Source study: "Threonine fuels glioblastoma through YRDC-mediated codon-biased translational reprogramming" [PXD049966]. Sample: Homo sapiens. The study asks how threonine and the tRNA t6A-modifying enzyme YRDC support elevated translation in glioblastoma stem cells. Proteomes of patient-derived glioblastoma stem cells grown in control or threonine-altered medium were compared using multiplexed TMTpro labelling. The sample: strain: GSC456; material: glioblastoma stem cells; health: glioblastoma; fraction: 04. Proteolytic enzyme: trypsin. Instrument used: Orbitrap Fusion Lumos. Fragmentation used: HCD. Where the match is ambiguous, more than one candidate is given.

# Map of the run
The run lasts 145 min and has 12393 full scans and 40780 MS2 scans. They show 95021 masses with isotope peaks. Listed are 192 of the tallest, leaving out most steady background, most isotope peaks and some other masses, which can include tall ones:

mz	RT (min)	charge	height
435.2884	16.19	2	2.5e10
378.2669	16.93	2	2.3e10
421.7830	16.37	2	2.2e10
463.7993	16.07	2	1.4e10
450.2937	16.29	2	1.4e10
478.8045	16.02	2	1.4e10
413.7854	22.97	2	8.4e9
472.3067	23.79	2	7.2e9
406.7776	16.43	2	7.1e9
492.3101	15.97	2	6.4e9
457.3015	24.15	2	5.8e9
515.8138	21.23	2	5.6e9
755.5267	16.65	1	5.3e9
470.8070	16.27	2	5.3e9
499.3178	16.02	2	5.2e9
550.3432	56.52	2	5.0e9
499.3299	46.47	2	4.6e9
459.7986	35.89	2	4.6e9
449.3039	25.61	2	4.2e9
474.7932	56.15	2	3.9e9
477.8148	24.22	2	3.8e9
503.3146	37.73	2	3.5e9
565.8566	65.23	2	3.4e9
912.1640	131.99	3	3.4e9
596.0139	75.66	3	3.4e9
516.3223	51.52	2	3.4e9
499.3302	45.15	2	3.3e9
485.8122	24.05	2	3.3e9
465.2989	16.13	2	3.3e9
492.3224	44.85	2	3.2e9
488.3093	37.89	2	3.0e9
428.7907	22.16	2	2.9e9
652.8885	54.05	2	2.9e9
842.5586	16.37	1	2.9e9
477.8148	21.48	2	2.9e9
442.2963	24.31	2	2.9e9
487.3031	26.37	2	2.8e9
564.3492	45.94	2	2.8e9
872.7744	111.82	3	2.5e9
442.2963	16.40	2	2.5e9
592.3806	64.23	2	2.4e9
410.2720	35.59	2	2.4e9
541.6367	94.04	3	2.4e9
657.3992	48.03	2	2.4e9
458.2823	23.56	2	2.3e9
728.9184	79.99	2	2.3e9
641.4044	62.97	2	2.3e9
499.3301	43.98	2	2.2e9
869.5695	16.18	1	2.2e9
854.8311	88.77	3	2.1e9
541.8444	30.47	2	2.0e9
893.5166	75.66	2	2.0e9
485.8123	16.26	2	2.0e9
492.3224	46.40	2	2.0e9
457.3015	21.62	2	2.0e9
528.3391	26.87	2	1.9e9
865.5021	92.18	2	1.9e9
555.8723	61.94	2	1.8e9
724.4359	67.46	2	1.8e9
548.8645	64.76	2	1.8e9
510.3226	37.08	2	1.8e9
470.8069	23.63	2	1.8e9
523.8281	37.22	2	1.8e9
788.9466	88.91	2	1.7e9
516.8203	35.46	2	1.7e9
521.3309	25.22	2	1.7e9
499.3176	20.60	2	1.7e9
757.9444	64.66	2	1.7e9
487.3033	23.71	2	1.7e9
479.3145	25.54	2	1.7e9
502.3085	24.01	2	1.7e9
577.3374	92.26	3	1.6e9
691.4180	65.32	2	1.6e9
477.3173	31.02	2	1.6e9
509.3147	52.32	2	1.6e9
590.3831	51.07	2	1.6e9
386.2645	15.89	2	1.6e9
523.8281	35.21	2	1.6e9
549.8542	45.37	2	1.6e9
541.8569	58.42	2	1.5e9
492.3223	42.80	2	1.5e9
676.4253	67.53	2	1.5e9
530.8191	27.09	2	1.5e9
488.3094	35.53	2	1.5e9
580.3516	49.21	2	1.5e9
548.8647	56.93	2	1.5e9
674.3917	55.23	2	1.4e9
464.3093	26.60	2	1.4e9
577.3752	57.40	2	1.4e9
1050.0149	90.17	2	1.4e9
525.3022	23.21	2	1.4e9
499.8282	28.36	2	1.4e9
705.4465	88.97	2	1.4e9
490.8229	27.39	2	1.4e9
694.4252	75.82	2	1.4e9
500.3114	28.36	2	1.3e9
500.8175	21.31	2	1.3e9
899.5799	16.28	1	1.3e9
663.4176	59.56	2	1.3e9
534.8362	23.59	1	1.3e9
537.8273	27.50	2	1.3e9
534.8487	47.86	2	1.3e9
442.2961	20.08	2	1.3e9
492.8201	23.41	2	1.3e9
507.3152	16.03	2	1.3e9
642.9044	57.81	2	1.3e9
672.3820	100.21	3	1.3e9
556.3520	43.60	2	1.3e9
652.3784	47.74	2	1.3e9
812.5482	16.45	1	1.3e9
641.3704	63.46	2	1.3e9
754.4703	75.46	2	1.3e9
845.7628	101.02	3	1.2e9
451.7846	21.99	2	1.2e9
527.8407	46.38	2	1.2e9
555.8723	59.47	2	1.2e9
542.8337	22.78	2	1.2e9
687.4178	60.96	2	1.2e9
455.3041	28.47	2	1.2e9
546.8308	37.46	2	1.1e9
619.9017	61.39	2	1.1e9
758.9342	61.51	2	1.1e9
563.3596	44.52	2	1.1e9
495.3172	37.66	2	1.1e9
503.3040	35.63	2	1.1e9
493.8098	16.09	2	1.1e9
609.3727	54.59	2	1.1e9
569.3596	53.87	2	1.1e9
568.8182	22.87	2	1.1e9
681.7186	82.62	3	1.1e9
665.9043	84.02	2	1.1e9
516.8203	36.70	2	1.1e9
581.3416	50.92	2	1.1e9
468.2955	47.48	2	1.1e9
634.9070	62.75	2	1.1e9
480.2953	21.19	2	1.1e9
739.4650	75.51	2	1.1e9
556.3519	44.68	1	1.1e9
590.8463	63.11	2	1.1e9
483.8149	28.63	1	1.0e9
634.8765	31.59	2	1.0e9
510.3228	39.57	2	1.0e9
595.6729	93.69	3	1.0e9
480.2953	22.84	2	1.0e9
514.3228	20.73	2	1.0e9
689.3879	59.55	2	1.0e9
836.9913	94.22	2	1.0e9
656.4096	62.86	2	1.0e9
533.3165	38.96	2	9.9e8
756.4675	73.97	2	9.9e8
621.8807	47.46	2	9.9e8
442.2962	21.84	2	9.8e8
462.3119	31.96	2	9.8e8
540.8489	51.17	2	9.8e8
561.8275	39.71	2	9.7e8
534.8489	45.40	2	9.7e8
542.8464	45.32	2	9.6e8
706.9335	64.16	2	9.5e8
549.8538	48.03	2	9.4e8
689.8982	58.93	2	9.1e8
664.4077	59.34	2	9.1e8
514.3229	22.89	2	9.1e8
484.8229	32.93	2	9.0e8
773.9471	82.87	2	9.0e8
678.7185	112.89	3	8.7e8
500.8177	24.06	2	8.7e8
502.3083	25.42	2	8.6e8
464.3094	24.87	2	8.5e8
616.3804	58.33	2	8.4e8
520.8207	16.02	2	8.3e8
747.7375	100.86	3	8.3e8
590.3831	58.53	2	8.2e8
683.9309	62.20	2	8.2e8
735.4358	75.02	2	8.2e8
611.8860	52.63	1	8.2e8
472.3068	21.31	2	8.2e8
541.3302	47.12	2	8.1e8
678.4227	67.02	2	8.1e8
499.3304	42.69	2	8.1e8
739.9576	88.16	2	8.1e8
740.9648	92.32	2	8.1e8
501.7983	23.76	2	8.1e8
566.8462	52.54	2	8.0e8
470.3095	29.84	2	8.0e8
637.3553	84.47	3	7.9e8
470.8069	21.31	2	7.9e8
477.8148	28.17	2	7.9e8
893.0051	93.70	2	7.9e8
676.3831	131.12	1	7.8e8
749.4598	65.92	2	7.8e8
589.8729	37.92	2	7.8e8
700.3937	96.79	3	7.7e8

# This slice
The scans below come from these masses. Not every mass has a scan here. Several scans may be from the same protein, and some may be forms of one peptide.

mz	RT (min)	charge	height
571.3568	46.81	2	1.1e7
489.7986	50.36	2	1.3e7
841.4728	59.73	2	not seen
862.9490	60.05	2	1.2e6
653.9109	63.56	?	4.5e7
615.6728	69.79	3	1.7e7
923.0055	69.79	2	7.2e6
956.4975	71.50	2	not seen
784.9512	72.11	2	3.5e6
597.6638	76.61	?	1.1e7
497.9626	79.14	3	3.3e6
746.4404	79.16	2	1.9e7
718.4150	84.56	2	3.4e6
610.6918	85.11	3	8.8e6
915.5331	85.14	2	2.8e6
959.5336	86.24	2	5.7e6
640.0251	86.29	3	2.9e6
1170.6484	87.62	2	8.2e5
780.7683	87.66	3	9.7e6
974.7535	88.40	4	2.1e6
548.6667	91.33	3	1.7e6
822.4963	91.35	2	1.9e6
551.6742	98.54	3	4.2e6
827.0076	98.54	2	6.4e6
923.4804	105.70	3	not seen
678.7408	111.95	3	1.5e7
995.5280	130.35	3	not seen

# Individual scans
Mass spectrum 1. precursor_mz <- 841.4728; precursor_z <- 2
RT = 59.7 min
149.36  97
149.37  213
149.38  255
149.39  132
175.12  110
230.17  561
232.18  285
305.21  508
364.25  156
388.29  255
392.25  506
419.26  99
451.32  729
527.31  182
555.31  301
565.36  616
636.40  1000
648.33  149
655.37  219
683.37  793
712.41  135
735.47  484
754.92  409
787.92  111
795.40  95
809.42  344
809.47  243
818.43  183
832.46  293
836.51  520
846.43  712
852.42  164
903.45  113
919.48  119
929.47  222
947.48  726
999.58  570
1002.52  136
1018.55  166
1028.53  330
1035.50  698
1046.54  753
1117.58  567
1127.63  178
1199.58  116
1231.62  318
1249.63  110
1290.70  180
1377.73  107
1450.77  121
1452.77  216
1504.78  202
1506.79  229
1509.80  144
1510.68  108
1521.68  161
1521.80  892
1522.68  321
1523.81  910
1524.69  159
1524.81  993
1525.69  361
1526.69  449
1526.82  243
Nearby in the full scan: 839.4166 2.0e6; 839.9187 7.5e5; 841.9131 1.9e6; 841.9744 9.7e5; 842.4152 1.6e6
Plausible peptides:
- [+304.2071]-SYQYTVANK[+304.2071], 99%
From: Endoplasmic reticulum-Golgi intermediate compartment protein 1 (ERGIC1, Q969X5)
Matched peaks:
305.21  intact tag
364.25  a1
392.25  b1
451.32  y1
527.31  a2
555.31  b2
565.36  y2
636.40  y3
655.37  a3
683.37  b3
735.47  y4
818.43  a4
832.46  parent-H2O(2+)
836.51  y5
846.43  b4
919.48  a5
929.47  b5-H2O
947.48  b5
999.58  y6
1018.55  a6
1028.53  b6-H2O
1046.54  b6
1117.58  b7
1127.63  y7
1231.62  b8
1290.70  y8

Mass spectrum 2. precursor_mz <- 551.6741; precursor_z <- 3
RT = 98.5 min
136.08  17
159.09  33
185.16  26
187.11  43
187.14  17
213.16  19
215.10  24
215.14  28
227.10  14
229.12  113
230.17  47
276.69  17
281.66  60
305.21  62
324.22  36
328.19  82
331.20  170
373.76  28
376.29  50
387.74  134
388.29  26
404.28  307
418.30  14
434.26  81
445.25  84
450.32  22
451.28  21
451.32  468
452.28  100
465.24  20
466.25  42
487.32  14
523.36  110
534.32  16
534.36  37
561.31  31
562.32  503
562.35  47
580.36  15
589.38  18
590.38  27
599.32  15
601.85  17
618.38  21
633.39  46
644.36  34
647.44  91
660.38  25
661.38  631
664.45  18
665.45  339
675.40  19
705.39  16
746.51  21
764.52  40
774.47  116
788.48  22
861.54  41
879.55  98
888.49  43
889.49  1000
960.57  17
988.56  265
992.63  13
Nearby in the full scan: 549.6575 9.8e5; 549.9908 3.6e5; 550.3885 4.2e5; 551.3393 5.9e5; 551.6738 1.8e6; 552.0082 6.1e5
Plausible peptides:
- [+304.2071]-EQVLDVLTK[+304.2071], 99%
From: NAD-capped RNA hydrolase NUDT12 (NUDT12, Q9BQG2)
Matched peaks:
185.16  int. VL-CO
187.11  int. DV-CO
187.14  int. LT-CO
213.16  int. VL
215.10  int. DV
215.14  int. LT
229.12  int. LD
276.69  y2(2+)
305.21  intact tag
324.22  y3-H2O(2+)
328.19  int. VLD
373.76  y4-H2O(2+)
434.26  b1
451.32  y1
534.32  a2
534.36  y2-H2O
562.32  b2
633.39  a3
644.36  b3-NH3
647.44  y3-H2O
661.38  b3
665.45  y3
746.51  y4-H2O
764.52  y4
774.47  b4
861.54  y5-H2O
879.55  y5
889.49  b5
960.57  a6
988.56  b6
992.63  y6

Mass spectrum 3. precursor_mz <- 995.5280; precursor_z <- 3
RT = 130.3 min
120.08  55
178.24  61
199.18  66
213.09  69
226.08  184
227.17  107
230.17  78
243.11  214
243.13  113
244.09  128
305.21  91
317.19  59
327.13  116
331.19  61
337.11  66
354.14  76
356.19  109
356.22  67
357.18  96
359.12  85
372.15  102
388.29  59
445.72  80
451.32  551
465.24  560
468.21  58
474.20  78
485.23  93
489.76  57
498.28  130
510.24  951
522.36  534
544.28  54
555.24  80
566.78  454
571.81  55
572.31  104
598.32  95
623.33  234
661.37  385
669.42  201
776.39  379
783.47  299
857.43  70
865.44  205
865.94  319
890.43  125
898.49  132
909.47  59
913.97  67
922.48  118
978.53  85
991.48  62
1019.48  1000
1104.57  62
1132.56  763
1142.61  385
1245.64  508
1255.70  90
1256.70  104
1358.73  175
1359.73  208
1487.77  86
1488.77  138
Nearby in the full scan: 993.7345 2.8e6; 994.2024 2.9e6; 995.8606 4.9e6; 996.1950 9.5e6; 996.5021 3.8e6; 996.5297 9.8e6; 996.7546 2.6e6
Plausible peptides:
- [+304.2071]-C[+57.0215]PVDNEILLENQLFPDNFAK[+304.2071], 99%
From: TNF receptor-associated factor 6 (TRAF6, Q9Y4K3)
Matched peaks:
120.08  imm F
199.18  int. IL-CO
213.09  int. PD
226.08  int. NE-H2O
227.17  int. IL
243.11  int. NQ
243.13  int. EI
244.09  int. NE
305.21  intact tag
327.13  int. PDN
354.14  int. ENQ-H2O
356.19  int. NQL
356.22  int. EIL
357.18  int. NEI
359.12  int. DNE
372.15  int. ENQ
451.32  y1
465.24  b1
474.20  int. FPDN
485.23  int. LENQ
489.76  y6-NH3(2+)
498.28  y6(2+)
522.36  y2
555.24  int. PVDNE
571.81  y7(2+)
661.37  b3
669.42  y3
776.39  b4
783.47  y4
890.43  b5
898.49  y5
978.53  y6-NH3
991.48  a6
1019.48  b6
1104.57  a7
1132.56  b7
1142.61  y7
1245.64  b8
1255.70  y8
1256.70  y8 iso1
1358.73  b9
1359.73  b9 iso1
1487.77  b10
1488.77  b10 iso1

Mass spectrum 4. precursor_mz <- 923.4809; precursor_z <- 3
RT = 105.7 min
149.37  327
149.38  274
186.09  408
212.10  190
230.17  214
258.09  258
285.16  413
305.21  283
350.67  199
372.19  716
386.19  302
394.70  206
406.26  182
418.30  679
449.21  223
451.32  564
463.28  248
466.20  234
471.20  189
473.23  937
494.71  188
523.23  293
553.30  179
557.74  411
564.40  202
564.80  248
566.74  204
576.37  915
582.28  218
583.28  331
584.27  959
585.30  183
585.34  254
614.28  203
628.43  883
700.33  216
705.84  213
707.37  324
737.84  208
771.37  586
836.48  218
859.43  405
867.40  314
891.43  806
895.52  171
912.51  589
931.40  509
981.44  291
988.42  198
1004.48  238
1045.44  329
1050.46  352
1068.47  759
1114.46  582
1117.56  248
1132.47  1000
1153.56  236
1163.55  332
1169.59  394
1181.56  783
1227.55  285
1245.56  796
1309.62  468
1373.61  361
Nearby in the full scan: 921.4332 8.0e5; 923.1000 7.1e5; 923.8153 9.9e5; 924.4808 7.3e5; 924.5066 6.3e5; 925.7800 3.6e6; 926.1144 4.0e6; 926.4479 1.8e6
Plausible peptides:
- [+304.2071]-IPIPC[+57.0215]VNAVDSEPC[+57.0215]PSNYK[+304.2071], 90%
From: Histone-lysine N-methyltransferase EHMT1 (EHMT1, Q9H9B1)
Matched peaks:
305.21  intact tag
418.30  b1
451.32  y1
585.30  y7(2+)
628.43  b3
912.51  y5
1169.59  y7

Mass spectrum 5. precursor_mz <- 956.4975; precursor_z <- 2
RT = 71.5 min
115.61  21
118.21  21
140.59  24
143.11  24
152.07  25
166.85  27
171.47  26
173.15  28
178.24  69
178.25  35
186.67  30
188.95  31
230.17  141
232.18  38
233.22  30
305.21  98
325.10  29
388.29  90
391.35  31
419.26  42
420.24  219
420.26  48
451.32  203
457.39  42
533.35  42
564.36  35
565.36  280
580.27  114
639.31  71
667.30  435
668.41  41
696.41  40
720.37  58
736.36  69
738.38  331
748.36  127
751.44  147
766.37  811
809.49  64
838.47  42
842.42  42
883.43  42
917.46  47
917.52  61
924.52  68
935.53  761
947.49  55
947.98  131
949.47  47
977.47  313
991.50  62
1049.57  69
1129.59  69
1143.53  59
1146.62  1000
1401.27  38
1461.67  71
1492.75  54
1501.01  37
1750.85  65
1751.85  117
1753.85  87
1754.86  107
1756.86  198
Plausible peptides:
- [+304.2071]-DC[+57.0215]SVPNPSWNK[+304.2071], 99%
From: Acyl-coenzyme A thioesterase THEM4 (THEM4, Q5T1C6)
Matched peaks:
305.21  intact tag
420.24  b1
451.32  y1
565.36  y2
580.27  b2
639.31  a3
667.30  b3
738.38  a4
748.36  b4-H2O
751.44  y3
766.37  b4
838.47  y4
917.52  y5-H2O
935.53  y5
947.49  parent-H2O(2+)
947.98  parent-NH3(2+)
949.47  a6
977.47  b6
1049.57  y6
1129.59  y7-NH3
1143.53  b8-H2O
1146.62  y7
1461.67  b10
1492.75  y10

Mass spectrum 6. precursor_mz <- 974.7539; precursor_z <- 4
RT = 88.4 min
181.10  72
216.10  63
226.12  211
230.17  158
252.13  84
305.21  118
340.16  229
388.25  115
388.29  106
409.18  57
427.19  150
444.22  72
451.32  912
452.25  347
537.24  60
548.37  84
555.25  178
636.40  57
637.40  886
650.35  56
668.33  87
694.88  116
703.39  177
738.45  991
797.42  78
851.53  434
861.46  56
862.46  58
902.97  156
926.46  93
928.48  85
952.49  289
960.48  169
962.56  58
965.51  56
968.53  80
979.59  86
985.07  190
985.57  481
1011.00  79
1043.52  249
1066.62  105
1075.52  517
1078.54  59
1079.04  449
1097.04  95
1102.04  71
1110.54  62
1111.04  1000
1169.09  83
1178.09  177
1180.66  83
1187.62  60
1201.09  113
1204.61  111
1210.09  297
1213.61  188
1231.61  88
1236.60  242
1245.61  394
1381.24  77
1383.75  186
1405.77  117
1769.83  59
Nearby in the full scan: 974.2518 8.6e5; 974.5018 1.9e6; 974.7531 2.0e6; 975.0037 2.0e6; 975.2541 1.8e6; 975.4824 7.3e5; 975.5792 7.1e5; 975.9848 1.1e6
Plausible peptides:
- [+304.2071]-M[+15.9949]PTFESEETK[+304.2071]DTEAPTAPQNSQLTWK[+304.2071] with an M+1 precursor, 99%
From: Striatin-3 (STRN3, Q13033)
Matched peaks:
216.10  int. SQ
226.12  int. PQ
305.21  intact tag
340.16  int. PQN
427.19  int. PQNS
451.32  y1
452.25  b1
555.25  int. PQNSQ
637.40  y2
650.35  b3
668.33  int. PQNSQL
694.88  y9-NH3(2+)
703.39  y9(2+)
738.45  y3
797.42  b4
851.53  y4
862.46  b5-CH4SO
902.97  b10(2+)
926.46  b5
960.48  b11(2+)
962.56  y5-NH3
979.59  y5
1011.00  b12(2+)
1066.62  y6
1075.52  b13(2+)
1078.54  b7-CH4SO
1102.04  b14-H2O(2+)
1111.04  b14(2+)
1180.66  y7
1201.09  b16-H2O(2+)
1210.09  b16(2+)
1236.60  b17-H2O(2+)
1245.61  b17(2+)
1405.77  y9

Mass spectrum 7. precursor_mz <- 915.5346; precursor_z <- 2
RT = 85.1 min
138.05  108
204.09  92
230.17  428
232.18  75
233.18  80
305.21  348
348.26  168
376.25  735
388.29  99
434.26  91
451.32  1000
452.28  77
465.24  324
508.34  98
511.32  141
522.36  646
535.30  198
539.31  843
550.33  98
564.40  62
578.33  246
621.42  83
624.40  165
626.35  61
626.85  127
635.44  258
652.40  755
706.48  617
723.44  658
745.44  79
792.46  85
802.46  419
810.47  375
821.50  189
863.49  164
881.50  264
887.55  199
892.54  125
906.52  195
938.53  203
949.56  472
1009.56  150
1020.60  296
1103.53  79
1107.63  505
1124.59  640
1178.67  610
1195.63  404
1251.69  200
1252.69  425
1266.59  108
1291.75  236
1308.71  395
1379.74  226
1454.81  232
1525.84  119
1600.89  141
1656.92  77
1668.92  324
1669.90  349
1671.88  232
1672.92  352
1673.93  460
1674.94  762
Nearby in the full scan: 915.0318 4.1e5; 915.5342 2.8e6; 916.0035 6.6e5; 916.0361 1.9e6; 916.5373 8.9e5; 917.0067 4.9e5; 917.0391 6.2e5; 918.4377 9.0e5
Plausible peptides:
- [+304.2071]-AYIASAGADALAK[+304.2071], 99%
From: Striatin-3 (STRN3, Q13033)
Matched peaks:
305.21  intact tag
348.26  a1
376.25  b1
451.32  y1
511.32  a2
522.36  y2
539.31  b2
624.40  a3
635.44  y3
652.40  b3
706.48  y4
723.44  b4
792.46  b5-H2O
810.47  b5
821.50  y5
863.49  b6-H2O
881.50  b6
892.54  y6
906.52  parent-H2O(2+)
938.53  b7
949.56  y7
1009.56  b8
1020.60  y8
1107.63  y9
1124.59  b9
1178.67  y10
1195.63  b10
1291.75  y11
1308.71  b11
1379.74  b12
1454.81  y12

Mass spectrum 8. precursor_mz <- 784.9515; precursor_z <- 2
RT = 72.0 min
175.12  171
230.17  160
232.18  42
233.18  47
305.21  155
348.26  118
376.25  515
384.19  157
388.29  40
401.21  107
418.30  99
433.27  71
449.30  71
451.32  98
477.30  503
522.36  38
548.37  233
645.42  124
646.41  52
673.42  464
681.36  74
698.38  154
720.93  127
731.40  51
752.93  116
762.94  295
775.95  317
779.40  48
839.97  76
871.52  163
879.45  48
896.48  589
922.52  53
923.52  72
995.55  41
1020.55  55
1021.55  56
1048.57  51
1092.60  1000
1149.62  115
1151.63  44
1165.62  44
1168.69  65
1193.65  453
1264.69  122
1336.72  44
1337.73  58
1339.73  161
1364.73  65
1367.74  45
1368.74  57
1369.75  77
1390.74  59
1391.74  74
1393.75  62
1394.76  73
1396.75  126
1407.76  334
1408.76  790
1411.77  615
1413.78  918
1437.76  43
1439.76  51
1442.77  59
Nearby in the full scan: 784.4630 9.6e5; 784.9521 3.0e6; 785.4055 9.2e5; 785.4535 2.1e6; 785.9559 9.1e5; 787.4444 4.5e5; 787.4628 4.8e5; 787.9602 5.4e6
Plausible peptides:
- [+304.2071]-ATPVPTPSLPER, 99%
From: Small ribosomal subunit protein mS35 (MRPS35, P82673)
Matched peaks:
175.12  y1
305.21  intact tag
348.26  a1
376.25  b1
384.19  y3-NH3
401.21  y3
449.30  a2
477.30  b2
645.42  a4
673.42  b4
681.36  y6-NH3
698.38  y6
775.95  parent-H2O(2+)
871.52  b6
879.45  y8-NH3
896.48  y8
995.55  y9
1092.60  y10
1168.69  b9
1193.65  y11

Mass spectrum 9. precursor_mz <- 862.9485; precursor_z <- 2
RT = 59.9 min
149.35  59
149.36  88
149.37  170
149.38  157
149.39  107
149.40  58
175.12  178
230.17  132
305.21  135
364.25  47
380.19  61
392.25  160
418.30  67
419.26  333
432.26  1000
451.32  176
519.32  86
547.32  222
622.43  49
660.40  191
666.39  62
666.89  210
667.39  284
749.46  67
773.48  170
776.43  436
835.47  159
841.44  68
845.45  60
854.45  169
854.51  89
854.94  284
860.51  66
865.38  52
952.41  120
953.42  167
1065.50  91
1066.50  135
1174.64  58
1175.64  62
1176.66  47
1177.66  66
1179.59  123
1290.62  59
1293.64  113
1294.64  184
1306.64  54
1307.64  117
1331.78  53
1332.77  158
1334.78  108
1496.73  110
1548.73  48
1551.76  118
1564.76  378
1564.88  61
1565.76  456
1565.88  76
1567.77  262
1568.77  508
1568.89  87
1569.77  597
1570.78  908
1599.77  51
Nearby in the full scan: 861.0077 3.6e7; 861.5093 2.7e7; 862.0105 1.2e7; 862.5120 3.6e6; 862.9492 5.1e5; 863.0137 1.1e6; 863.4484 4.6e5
Plausible peptides:
- [+304.2071]-NQLLSC[+57.0215]SADGTVR, 99%
From: Striatin-3 (STRN3, Q13033)
Matched peaks:
175.12  y1
305.21  intact tag
419.26  b1
432.26  y4
519.32  a2
547.32  b2
660.40  b3
773.48  b4
860.51  b5
865.38  y8
952.41  y9
1065.50  y10
1293.64  b9
1306.64  y12

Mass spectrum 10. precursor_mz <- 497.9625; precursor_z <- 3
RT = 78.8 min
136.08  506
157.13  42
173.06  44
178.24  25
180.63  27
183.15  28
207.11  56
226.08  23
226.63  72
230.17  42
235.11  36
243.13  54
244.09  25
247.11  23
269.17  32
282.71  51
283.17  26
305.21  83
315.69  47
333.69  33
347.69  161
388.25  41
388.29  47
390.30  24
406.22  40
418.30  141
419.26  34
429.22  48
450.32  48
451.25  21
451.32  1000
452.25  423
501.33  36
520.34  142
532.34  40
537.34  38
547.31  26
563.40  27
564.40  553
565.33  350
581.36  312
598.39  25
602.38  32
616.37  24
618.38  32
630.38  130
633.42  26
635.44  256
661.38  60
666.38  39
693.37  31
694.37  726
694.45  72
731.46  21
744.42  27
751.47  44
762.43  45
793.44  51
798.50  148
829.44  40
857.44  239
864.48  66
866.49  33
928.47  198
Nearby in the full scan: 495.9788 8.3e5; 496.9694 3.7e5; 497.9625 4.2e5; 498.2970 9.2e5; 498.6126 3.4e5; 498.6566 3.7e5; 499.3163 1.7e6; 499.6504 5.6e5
Plausible peptides:
- [+304.2071]-M[+15.9949]LEYALK[+304.2071], 99%
From: Striatin-3 (STRN3, Q13033) (or a close relative)
Matched peaks:
136.08  imm Y
207.11  int. YA-CO
235.11  int. YA
243.13  int. LE
282.71  y2(2+)
305.21  intact tag
451.32  y1
452.25  b1
501.33  b2-CH4SO
537.34  a2
564.40  y2
565.33  b2
630.38  b3-CH4SO
635.44  y3
666.38  a3
694.37  b3
793.44  b4-CH4SO
798.50  y4
829.44  a4
857.44  b4
864.48  b5-CH4SO
928.47  b5

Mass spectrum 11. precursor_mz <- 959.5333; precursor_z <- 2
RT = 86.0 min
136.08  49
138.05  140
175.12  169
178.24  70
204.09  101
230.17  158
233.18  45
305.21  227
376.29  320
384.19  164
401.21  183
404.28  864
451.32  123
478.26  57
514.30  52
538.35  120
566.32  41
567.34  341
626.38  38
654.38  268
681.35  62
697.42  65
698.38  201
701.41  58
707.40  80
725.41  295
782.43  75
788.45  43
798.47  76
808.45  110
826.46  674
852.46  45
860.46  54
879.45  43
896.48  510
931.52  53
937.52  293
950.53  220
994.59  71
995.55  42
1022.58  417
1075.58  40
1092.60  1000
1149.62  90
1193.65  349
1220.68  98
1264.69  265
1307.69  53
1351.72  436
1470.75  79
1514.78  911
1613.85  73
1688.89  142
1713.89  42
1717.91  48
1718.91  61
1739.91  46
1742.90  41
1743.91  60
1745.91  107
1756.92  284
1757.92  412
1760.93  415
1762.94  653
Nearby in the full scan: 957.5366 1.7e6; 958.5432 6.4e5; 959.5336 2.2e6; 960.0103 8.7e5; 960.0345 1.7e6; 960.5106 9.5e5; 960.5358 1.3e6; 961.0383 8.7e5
Relative to scan 8, this peptide measures about 349.16 Da heavier. The peaks in common include that scan's y1, y3, y6, y8, y9, y10 and y11. Shifted by that mass: scan 8's b1 to 725.41 (b4 here), b2 to 826.46 (b5 here), b4 to 1022.58 (b7 here), b6 to 1220.68 (b9 here).
Plausible peptides:
- [+304.2071]-VYSATPVPTPSLPER, 99%
From: Small ribosomal subunit protein mS35 (MRPS35, P82673)
Matched peaks:
136.08  imm Y
175.12  y1
305.21  intact tag
376.29  a1
384.19  y3-NH3
401.21  y3
404.28  b1
514.30  y4
567.34  b2
626.38  a3
654.38  b3
681.35  y6-NH3
697.42  a4
698.38  y6
707.40  b4-H2O
725.41  b4
798.47  a5
808.45  b5-H2O
826.46  b5
879.45  y8-NH3
896.48  y8
950.53  parent-H2O(2+)
994.59  a7
995.55  y9
1022.58  b7
1075.58  y10-NH3
1092.60  y10
1193.65  y11
1220.68  b9
1264.69  y12
1351.72  y13
1514.78  y14

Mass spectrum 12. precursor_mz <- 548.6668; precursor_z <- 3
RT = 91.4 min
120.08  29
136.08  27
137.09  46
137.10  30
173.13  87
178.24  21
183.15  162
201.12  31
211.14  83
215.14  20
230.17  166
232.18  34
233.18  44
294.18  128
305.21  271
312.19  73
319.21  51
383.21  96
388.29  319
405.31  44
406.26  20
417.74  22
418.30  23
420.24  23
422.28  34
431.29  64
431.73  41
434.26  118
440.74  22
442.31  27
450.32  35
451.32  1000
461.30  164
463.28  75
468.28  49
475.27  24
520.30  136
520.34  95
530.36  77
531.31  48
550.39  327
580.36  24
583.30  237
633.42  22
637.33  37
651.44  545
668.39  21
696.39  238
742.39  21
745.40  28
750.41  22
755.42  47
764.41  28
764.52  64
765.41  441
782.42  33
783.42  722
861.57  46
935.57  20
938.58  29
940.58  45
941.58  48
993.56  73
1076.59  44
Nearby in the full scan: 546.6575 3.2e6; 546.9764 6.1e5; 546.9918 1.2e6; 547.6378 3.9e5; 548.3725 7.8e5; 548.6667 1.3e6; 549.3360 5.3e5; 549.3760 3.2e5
Plausible peptides:
- [+304.2071]-YDLSPITVK[+304.2071], 99%
From: Endoplasmic reticulum-Golgi intermediate compartment protein 1 (ERGIC1, Q969X5)
Matched peaks:
136.08  imm Y
173.13  int. LS-CO
183.15  int. PI-CO
201.12  int. LS
211.14  int. PI
215.14  int. IT
294.18  int. PIT-H2O
305.21  intact tag
312.19  int. PIT
422.28  y5-H2O(2+)
431.29  y5(2+)
451.32  y1
468.28  b1
550.39  y2
583.30  b2
633.42  y3-H2O
651.44  y3
668.39  a3
696.39  b3
755.42  a4
764.52  y4
765.41  b4-H2O
783.42  b4
861.57  y5
993.56  b6
1076.59  b7-H2O

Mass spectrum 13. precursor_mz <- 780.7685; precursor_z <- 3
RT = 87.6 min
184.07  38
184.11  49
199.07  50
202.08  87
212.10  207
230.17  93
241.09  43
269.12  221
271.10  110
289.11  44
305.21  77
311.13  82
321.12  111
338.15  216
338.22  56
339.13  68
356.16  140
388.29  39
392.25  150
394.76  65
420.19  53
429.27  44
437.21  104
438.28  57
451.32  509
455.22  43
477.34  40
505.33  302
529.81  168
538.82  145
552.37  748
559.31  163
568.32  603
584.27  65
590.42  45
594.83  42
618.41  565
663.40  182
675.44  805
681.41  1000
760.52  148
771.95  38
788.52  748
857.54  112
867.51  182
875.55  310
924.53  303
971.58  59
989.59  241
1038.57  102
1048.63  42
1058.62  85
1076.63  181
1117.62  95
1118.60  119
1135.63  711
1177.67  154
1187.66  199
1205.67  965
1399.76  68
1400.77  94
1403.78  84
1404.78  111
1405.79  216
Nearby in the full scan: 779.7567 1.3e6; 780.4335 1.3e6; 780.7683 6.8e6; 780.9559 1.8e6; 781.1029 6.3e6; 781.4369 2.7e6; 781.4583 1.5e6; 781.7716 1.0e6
Plausible peptides:
- [+304.2071]-SLLGLSNSEPNGSVETK[+304.2071], 99%
From: Striatin-3 (STRN3, Q13033)
Matched peaks:
184.07  int. SN-H2O
184.11  int. PN-CO
202.08  int. SN
212.10  int. PN
269.12  int. PNG
271.10  int. SNS-H2O
289.11  int. SNS
305.21  intact tag
356.16  int. PNGS
392.25  b1
451.32  y1
455.22  int. PNGSV
477.34  a2
505.33  b2
552.37  y2
559.31  y8-H2O(2+)
568.32  y8(2+)
584.27  int. PNGSVE
590.42  a3
618.41  b3
663.40  y3-H2O
675.44  b4
681.41  y3
760.52  a5
788.52  b5
857.54  b6-H2O
867.51  y5
875.55  b6
924.53  y6
971.58  b7-H2O
989.59  b7
1038.57  y7
1048.63  a8
1058.62  b8-H2O
1076.63  b8
1117.62  y8-H2O
1118.60  y8-NH3
1135.63  y8
1177.67  a9
1187.66  b9-H2O
1205.67  b9

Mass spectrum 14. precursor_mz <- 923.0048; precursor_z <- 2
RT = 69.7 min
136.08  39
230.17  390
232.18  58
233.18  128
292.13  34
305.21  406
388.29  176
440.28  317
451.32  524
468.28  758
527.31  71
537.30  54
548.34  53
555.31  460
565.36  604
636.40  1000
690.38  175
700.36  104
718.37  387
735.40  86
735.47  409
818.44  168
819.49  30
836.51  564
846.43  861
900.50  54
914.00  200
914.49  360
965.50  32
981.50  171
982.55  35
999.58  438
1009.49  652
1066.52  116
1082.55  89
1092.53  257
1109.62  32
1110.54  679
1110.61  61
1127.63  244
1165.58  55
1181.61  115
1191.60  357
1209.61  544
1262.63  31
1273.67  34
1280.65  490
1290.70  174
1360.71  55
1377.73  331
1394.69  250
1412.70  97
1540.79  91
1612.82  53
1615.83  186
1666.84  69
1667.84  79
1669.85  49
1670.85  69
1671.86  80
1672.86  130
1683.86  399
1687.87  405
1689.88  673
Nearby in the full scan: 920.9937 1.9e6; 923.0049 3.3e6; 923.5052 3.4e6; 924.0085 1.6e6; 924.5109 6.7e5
Against scan 1, this peptide measures about 163.06 Da heavier. Recurring here: scan 1's y1, y2, y3, y4, y5, y6, y7 and y8. Moved by the same mass: that scan's b1 to 555.31 (b2 here), b2 to 718.37 (b3 here), b3 to 846.43 (b4 here), b4 to 1009.49 (b5 here), b5 to 1110.54 (b6 here).
Plausible peptides:
- [+304.2071]-YSYQYTVANK[+304.2071], 99%
From: Endoplasmic reticulum-Golgi intermediate compartment protein 1 (ERGIC1, Q969X5)
Matched peaks:
136.08  imm Y
292.13  int. YQ
305.21  intact tag
440.28  a1
451.32  y1
468.28  b1
527.31  a2
537.30  b2-H2O
548.34  y2-NH3
555.31  b2
565.36  y2
636.40  y3
690.38  a3
700.36  b3-H2O
718.37  b3
735.47  y4
818.44  a4
819.49  y5-NH3
836.51  y5
846.43  b4
914.00  parent-H2O(2+)
914.49  parent-NH3(2+)
981.50  a5
982.55  y6-NH3
999.58  y6
1009.49  b5
1082.55  a6
1092.53  b6-H2O
1109.62  y7-H2O
1110.54  b6
1110.61  y7-NH3
1127.63  y7
1181.61  a7
1191.60  b7-H2O
1209.61  b7
1262.63  b8-H2O
1273.67  y8-NH3
1280.65  b8
1290.70  y8
1360.71  y9-NH3
1377.73  y9
1394.69  b9

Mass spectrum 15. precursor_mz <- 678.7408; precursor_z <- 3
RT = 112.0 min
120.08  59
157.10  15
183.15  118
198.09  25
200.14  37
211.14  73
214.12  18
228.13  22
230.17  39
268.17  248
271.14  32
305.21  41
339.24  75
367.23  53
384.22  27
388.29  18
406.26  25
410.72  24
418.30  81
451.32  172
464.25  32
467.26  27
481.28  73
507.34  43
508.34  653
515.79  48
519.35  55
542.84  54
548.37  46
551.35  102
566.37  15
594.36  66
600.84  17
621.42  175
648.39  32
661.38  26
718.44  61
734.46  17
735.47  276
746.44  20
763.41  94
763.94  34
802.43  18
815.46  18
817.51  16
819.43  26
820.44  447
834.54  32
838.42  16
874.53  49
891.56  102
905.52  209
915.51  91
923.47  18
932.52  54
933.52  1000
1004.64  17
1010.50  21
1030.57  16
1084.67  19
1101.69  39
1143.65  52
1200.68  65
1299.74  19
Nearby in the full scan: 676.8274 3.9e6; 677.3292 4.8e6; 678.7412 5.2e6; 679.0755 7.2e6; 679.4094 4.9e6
Plausible peptides:
- [+304.2071]-LTEDGLPLGVNLGK[+304.2071], 99%
From: Dihydroorotate dehydrogenase (quinone), mitochondrial (DHODH, Q02127)
Matched peaks:
157.10  int. GV
183.15  int. LP-CO
200.14  int. NL-CO
211.14  int. LP
214.12  int. VN
228.13  int. NL
268.17  int. GLP
271.14  int. GVN
305.21  intact tag
367.23  int. PLGV
384.22  int. LGVN
418.30  b1
451.32  y1
481.28  int. PLGVN
508.34  y2
519.35  b2
542.84  y8-NH3(2+)
551.35  y8(2+)
594.36  int. PLGVNL
621.42  y3
648.39  b3
718.44  y4-NH3
735.47  y4
763.41  b4
802.43  b5-H2O
817.51  y5-NH3
820.44  b5
834.54  y5
874.53  y6-NH3
891.56  y6
905.52  a6
915.51  b6-H2O
933.52  b6
1004.64  y7
1030.57  b7
1084.67  y8-NH3
1101.69  y8
1143.65  b8
1200.68  b9
1299.74  b10

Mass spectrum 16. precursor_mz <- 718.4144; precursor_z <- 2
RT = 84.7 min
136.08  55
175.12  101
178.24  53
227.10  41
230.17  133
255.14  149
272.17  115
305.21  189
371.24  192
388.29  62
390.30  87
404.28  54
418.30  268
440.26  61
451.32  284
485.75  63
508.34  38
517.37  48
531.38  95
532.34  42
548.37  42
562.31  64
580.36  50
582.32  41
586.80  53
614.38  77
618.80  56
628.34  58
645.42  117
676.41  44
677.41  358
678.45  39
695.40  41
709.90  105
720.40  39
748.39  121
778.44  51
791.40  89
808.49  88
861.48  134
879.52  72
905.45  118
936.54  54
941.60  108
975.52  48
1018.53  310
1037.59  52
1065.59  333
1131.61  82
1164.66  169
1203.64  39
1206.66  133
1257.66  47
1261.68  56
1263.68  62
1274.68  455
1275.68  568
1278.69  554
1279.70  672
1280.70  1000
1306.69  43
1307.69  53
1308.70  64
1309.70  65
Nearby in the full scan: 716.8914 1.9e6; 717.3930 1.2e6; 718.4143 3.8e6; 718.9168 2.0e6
Plausible peptides:
- [+304.2071]-LLNYAGEVPR, 99%
From: NAD-capped RNA hydrolase NUDT12 (NUDT12, Q9BQG2)
Matched peaks:
136.08  imm Y
175.12  y1
255.14  y2-NH3
272.17  y2
305.21  intact tag
371.24  y3
390.30  a1
418.30  b1
531.38  b2
628.34  y6
645.42  b3
709.90  parent-NH3(2+)
791.40  y7
808.49  b4
879.52  b5
905.45  y8
936.54  b6
1018.53  y9
1037.59  a7
1065.59  b7
1164.66  b8

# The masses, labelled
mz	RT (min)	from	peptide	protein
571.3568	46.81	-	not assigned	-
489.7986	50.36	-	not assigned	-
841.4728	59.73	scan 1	[+304.2071]-SYQYTVANK[+304.2071]	ERGIC1
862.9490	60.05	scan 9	[+304.2071]-NQLLSC[+57.0215]SADGTVR	STRN3
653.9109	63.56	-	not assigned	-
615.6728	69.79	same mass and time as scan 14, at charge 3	[+304.2071]-YSYQYTVANK[+304.2071]	ERGIC1
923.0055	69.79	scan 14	[+304.2071]-YSYQYTVANK[+304.2071]	ERGIC1
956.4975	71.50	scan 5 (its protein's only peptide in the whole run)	[+304.2071]-DC[+57.0215]SVPNPSWNK[+304.2071]	THEM4 (rests on one peptide)
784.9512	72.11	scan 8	[+304.2071]-ATPVPTPSLPER	MRPS35
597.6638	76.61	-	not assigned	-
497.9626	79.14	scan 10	[+304.2071]-M[+15.9949]LEYALK[+304.2071]	STRN3 (or a close relative)
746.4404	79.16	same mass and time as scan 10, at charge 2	[+304.2071]-M[+15.9949]LEYALK[+304.2071]	STRN3 (or a close relative)
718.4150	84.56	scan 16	[+304.2071]-LLNYAGEVPR	NUDT12
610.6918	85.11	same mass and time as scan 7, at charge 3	[+304.2071]-AYIASAGADALAK[+304.2071]	STRN3
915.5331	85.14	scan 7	[+304.2071]-AYIASAGADALAK[+304.2071]	STRN3
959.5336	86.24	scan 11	[+304.2071]-VYSATPVPTPSLPER	MRPS35
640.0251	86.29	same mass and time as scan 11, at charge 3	[+304.2071]-VYSATPVPTPSLPER	MRPS35
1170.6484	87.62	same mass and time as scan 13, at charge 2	[+304.2071]-SLLGLSNSEPNGSVETK[+304.2071]	STRN3
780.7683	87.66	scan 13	[+304.2071]-SLLGLSNSEPNGSVETK[+304.2071]	STRN3
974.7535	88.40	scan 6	[+304.2071]-M[+15.9949]PTFESEETK[+304.2071]DTEAPTAPQNSQLTWK[+304.2071] with an M+1 precursor	STRN3
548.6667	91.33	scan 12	[+304.2071]-YDLSPITVK[+304.2071]	ERGIC1
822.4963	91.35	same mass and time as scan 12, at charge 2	[+304.2071]-YDLSPITVK[+304.2071]	ERGIC1
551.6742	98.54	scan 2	[+304.2071]-EQVLDVLTK[+304.2071]	NUDT12
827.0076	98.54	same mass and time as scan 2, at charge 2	[+304.2071]-EQVLDVLTK[+304.2071]	NUDT12
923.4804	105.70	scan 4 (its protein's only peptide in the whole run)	[+304.2071]-IPIPC[+57.0215]VNAVDSEPC[+57.0215]PSNYK[+304.2071]	EHMT1 (rests on one peptide)
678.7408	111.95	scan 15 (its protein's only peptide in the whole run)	[+304.2071]-LTEDGLPLGVNLGK[+304.2071]	DHODH (rests on one peptide)
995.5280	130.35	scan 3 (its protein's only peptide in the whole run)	[+304.2071]-C[+57.0215]PVDNEILLENQLFPDNFAK[+304.2071]	TRAF6 (rests on one peptide)

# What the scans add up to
- Scans 1, 12 and 14: 3 peptides of Endoplasmic reticulum-Golgi intermediate compartment protein 1 (ERGIC1, Q969X5). These scans cover residues 205-214 and 233-241 of its 290 residues.
- Scans 2 and 16: 2 peptides of NAD-capped RNA hydrolase NUDT12 (NUDT12, Q9BQG2). These scans cover residues 209-218 and 425-433 of its 462 residues.
- Scans 6, 7, 9, 10 and 13: 5 peptides of Striatin-3 (STRN3, Q13033). These scans cover residues 120-126, 148-173, 202-218, 599-611 and 782-794 of its 797 residues. 1 of the peptides could also come from a close relative.
- Scans 8 and 11: 2 peptides of Small ribosomal subunit protein mS35 (MRPS35, P82673). These scans cover residues 26-40 of its 323 residues.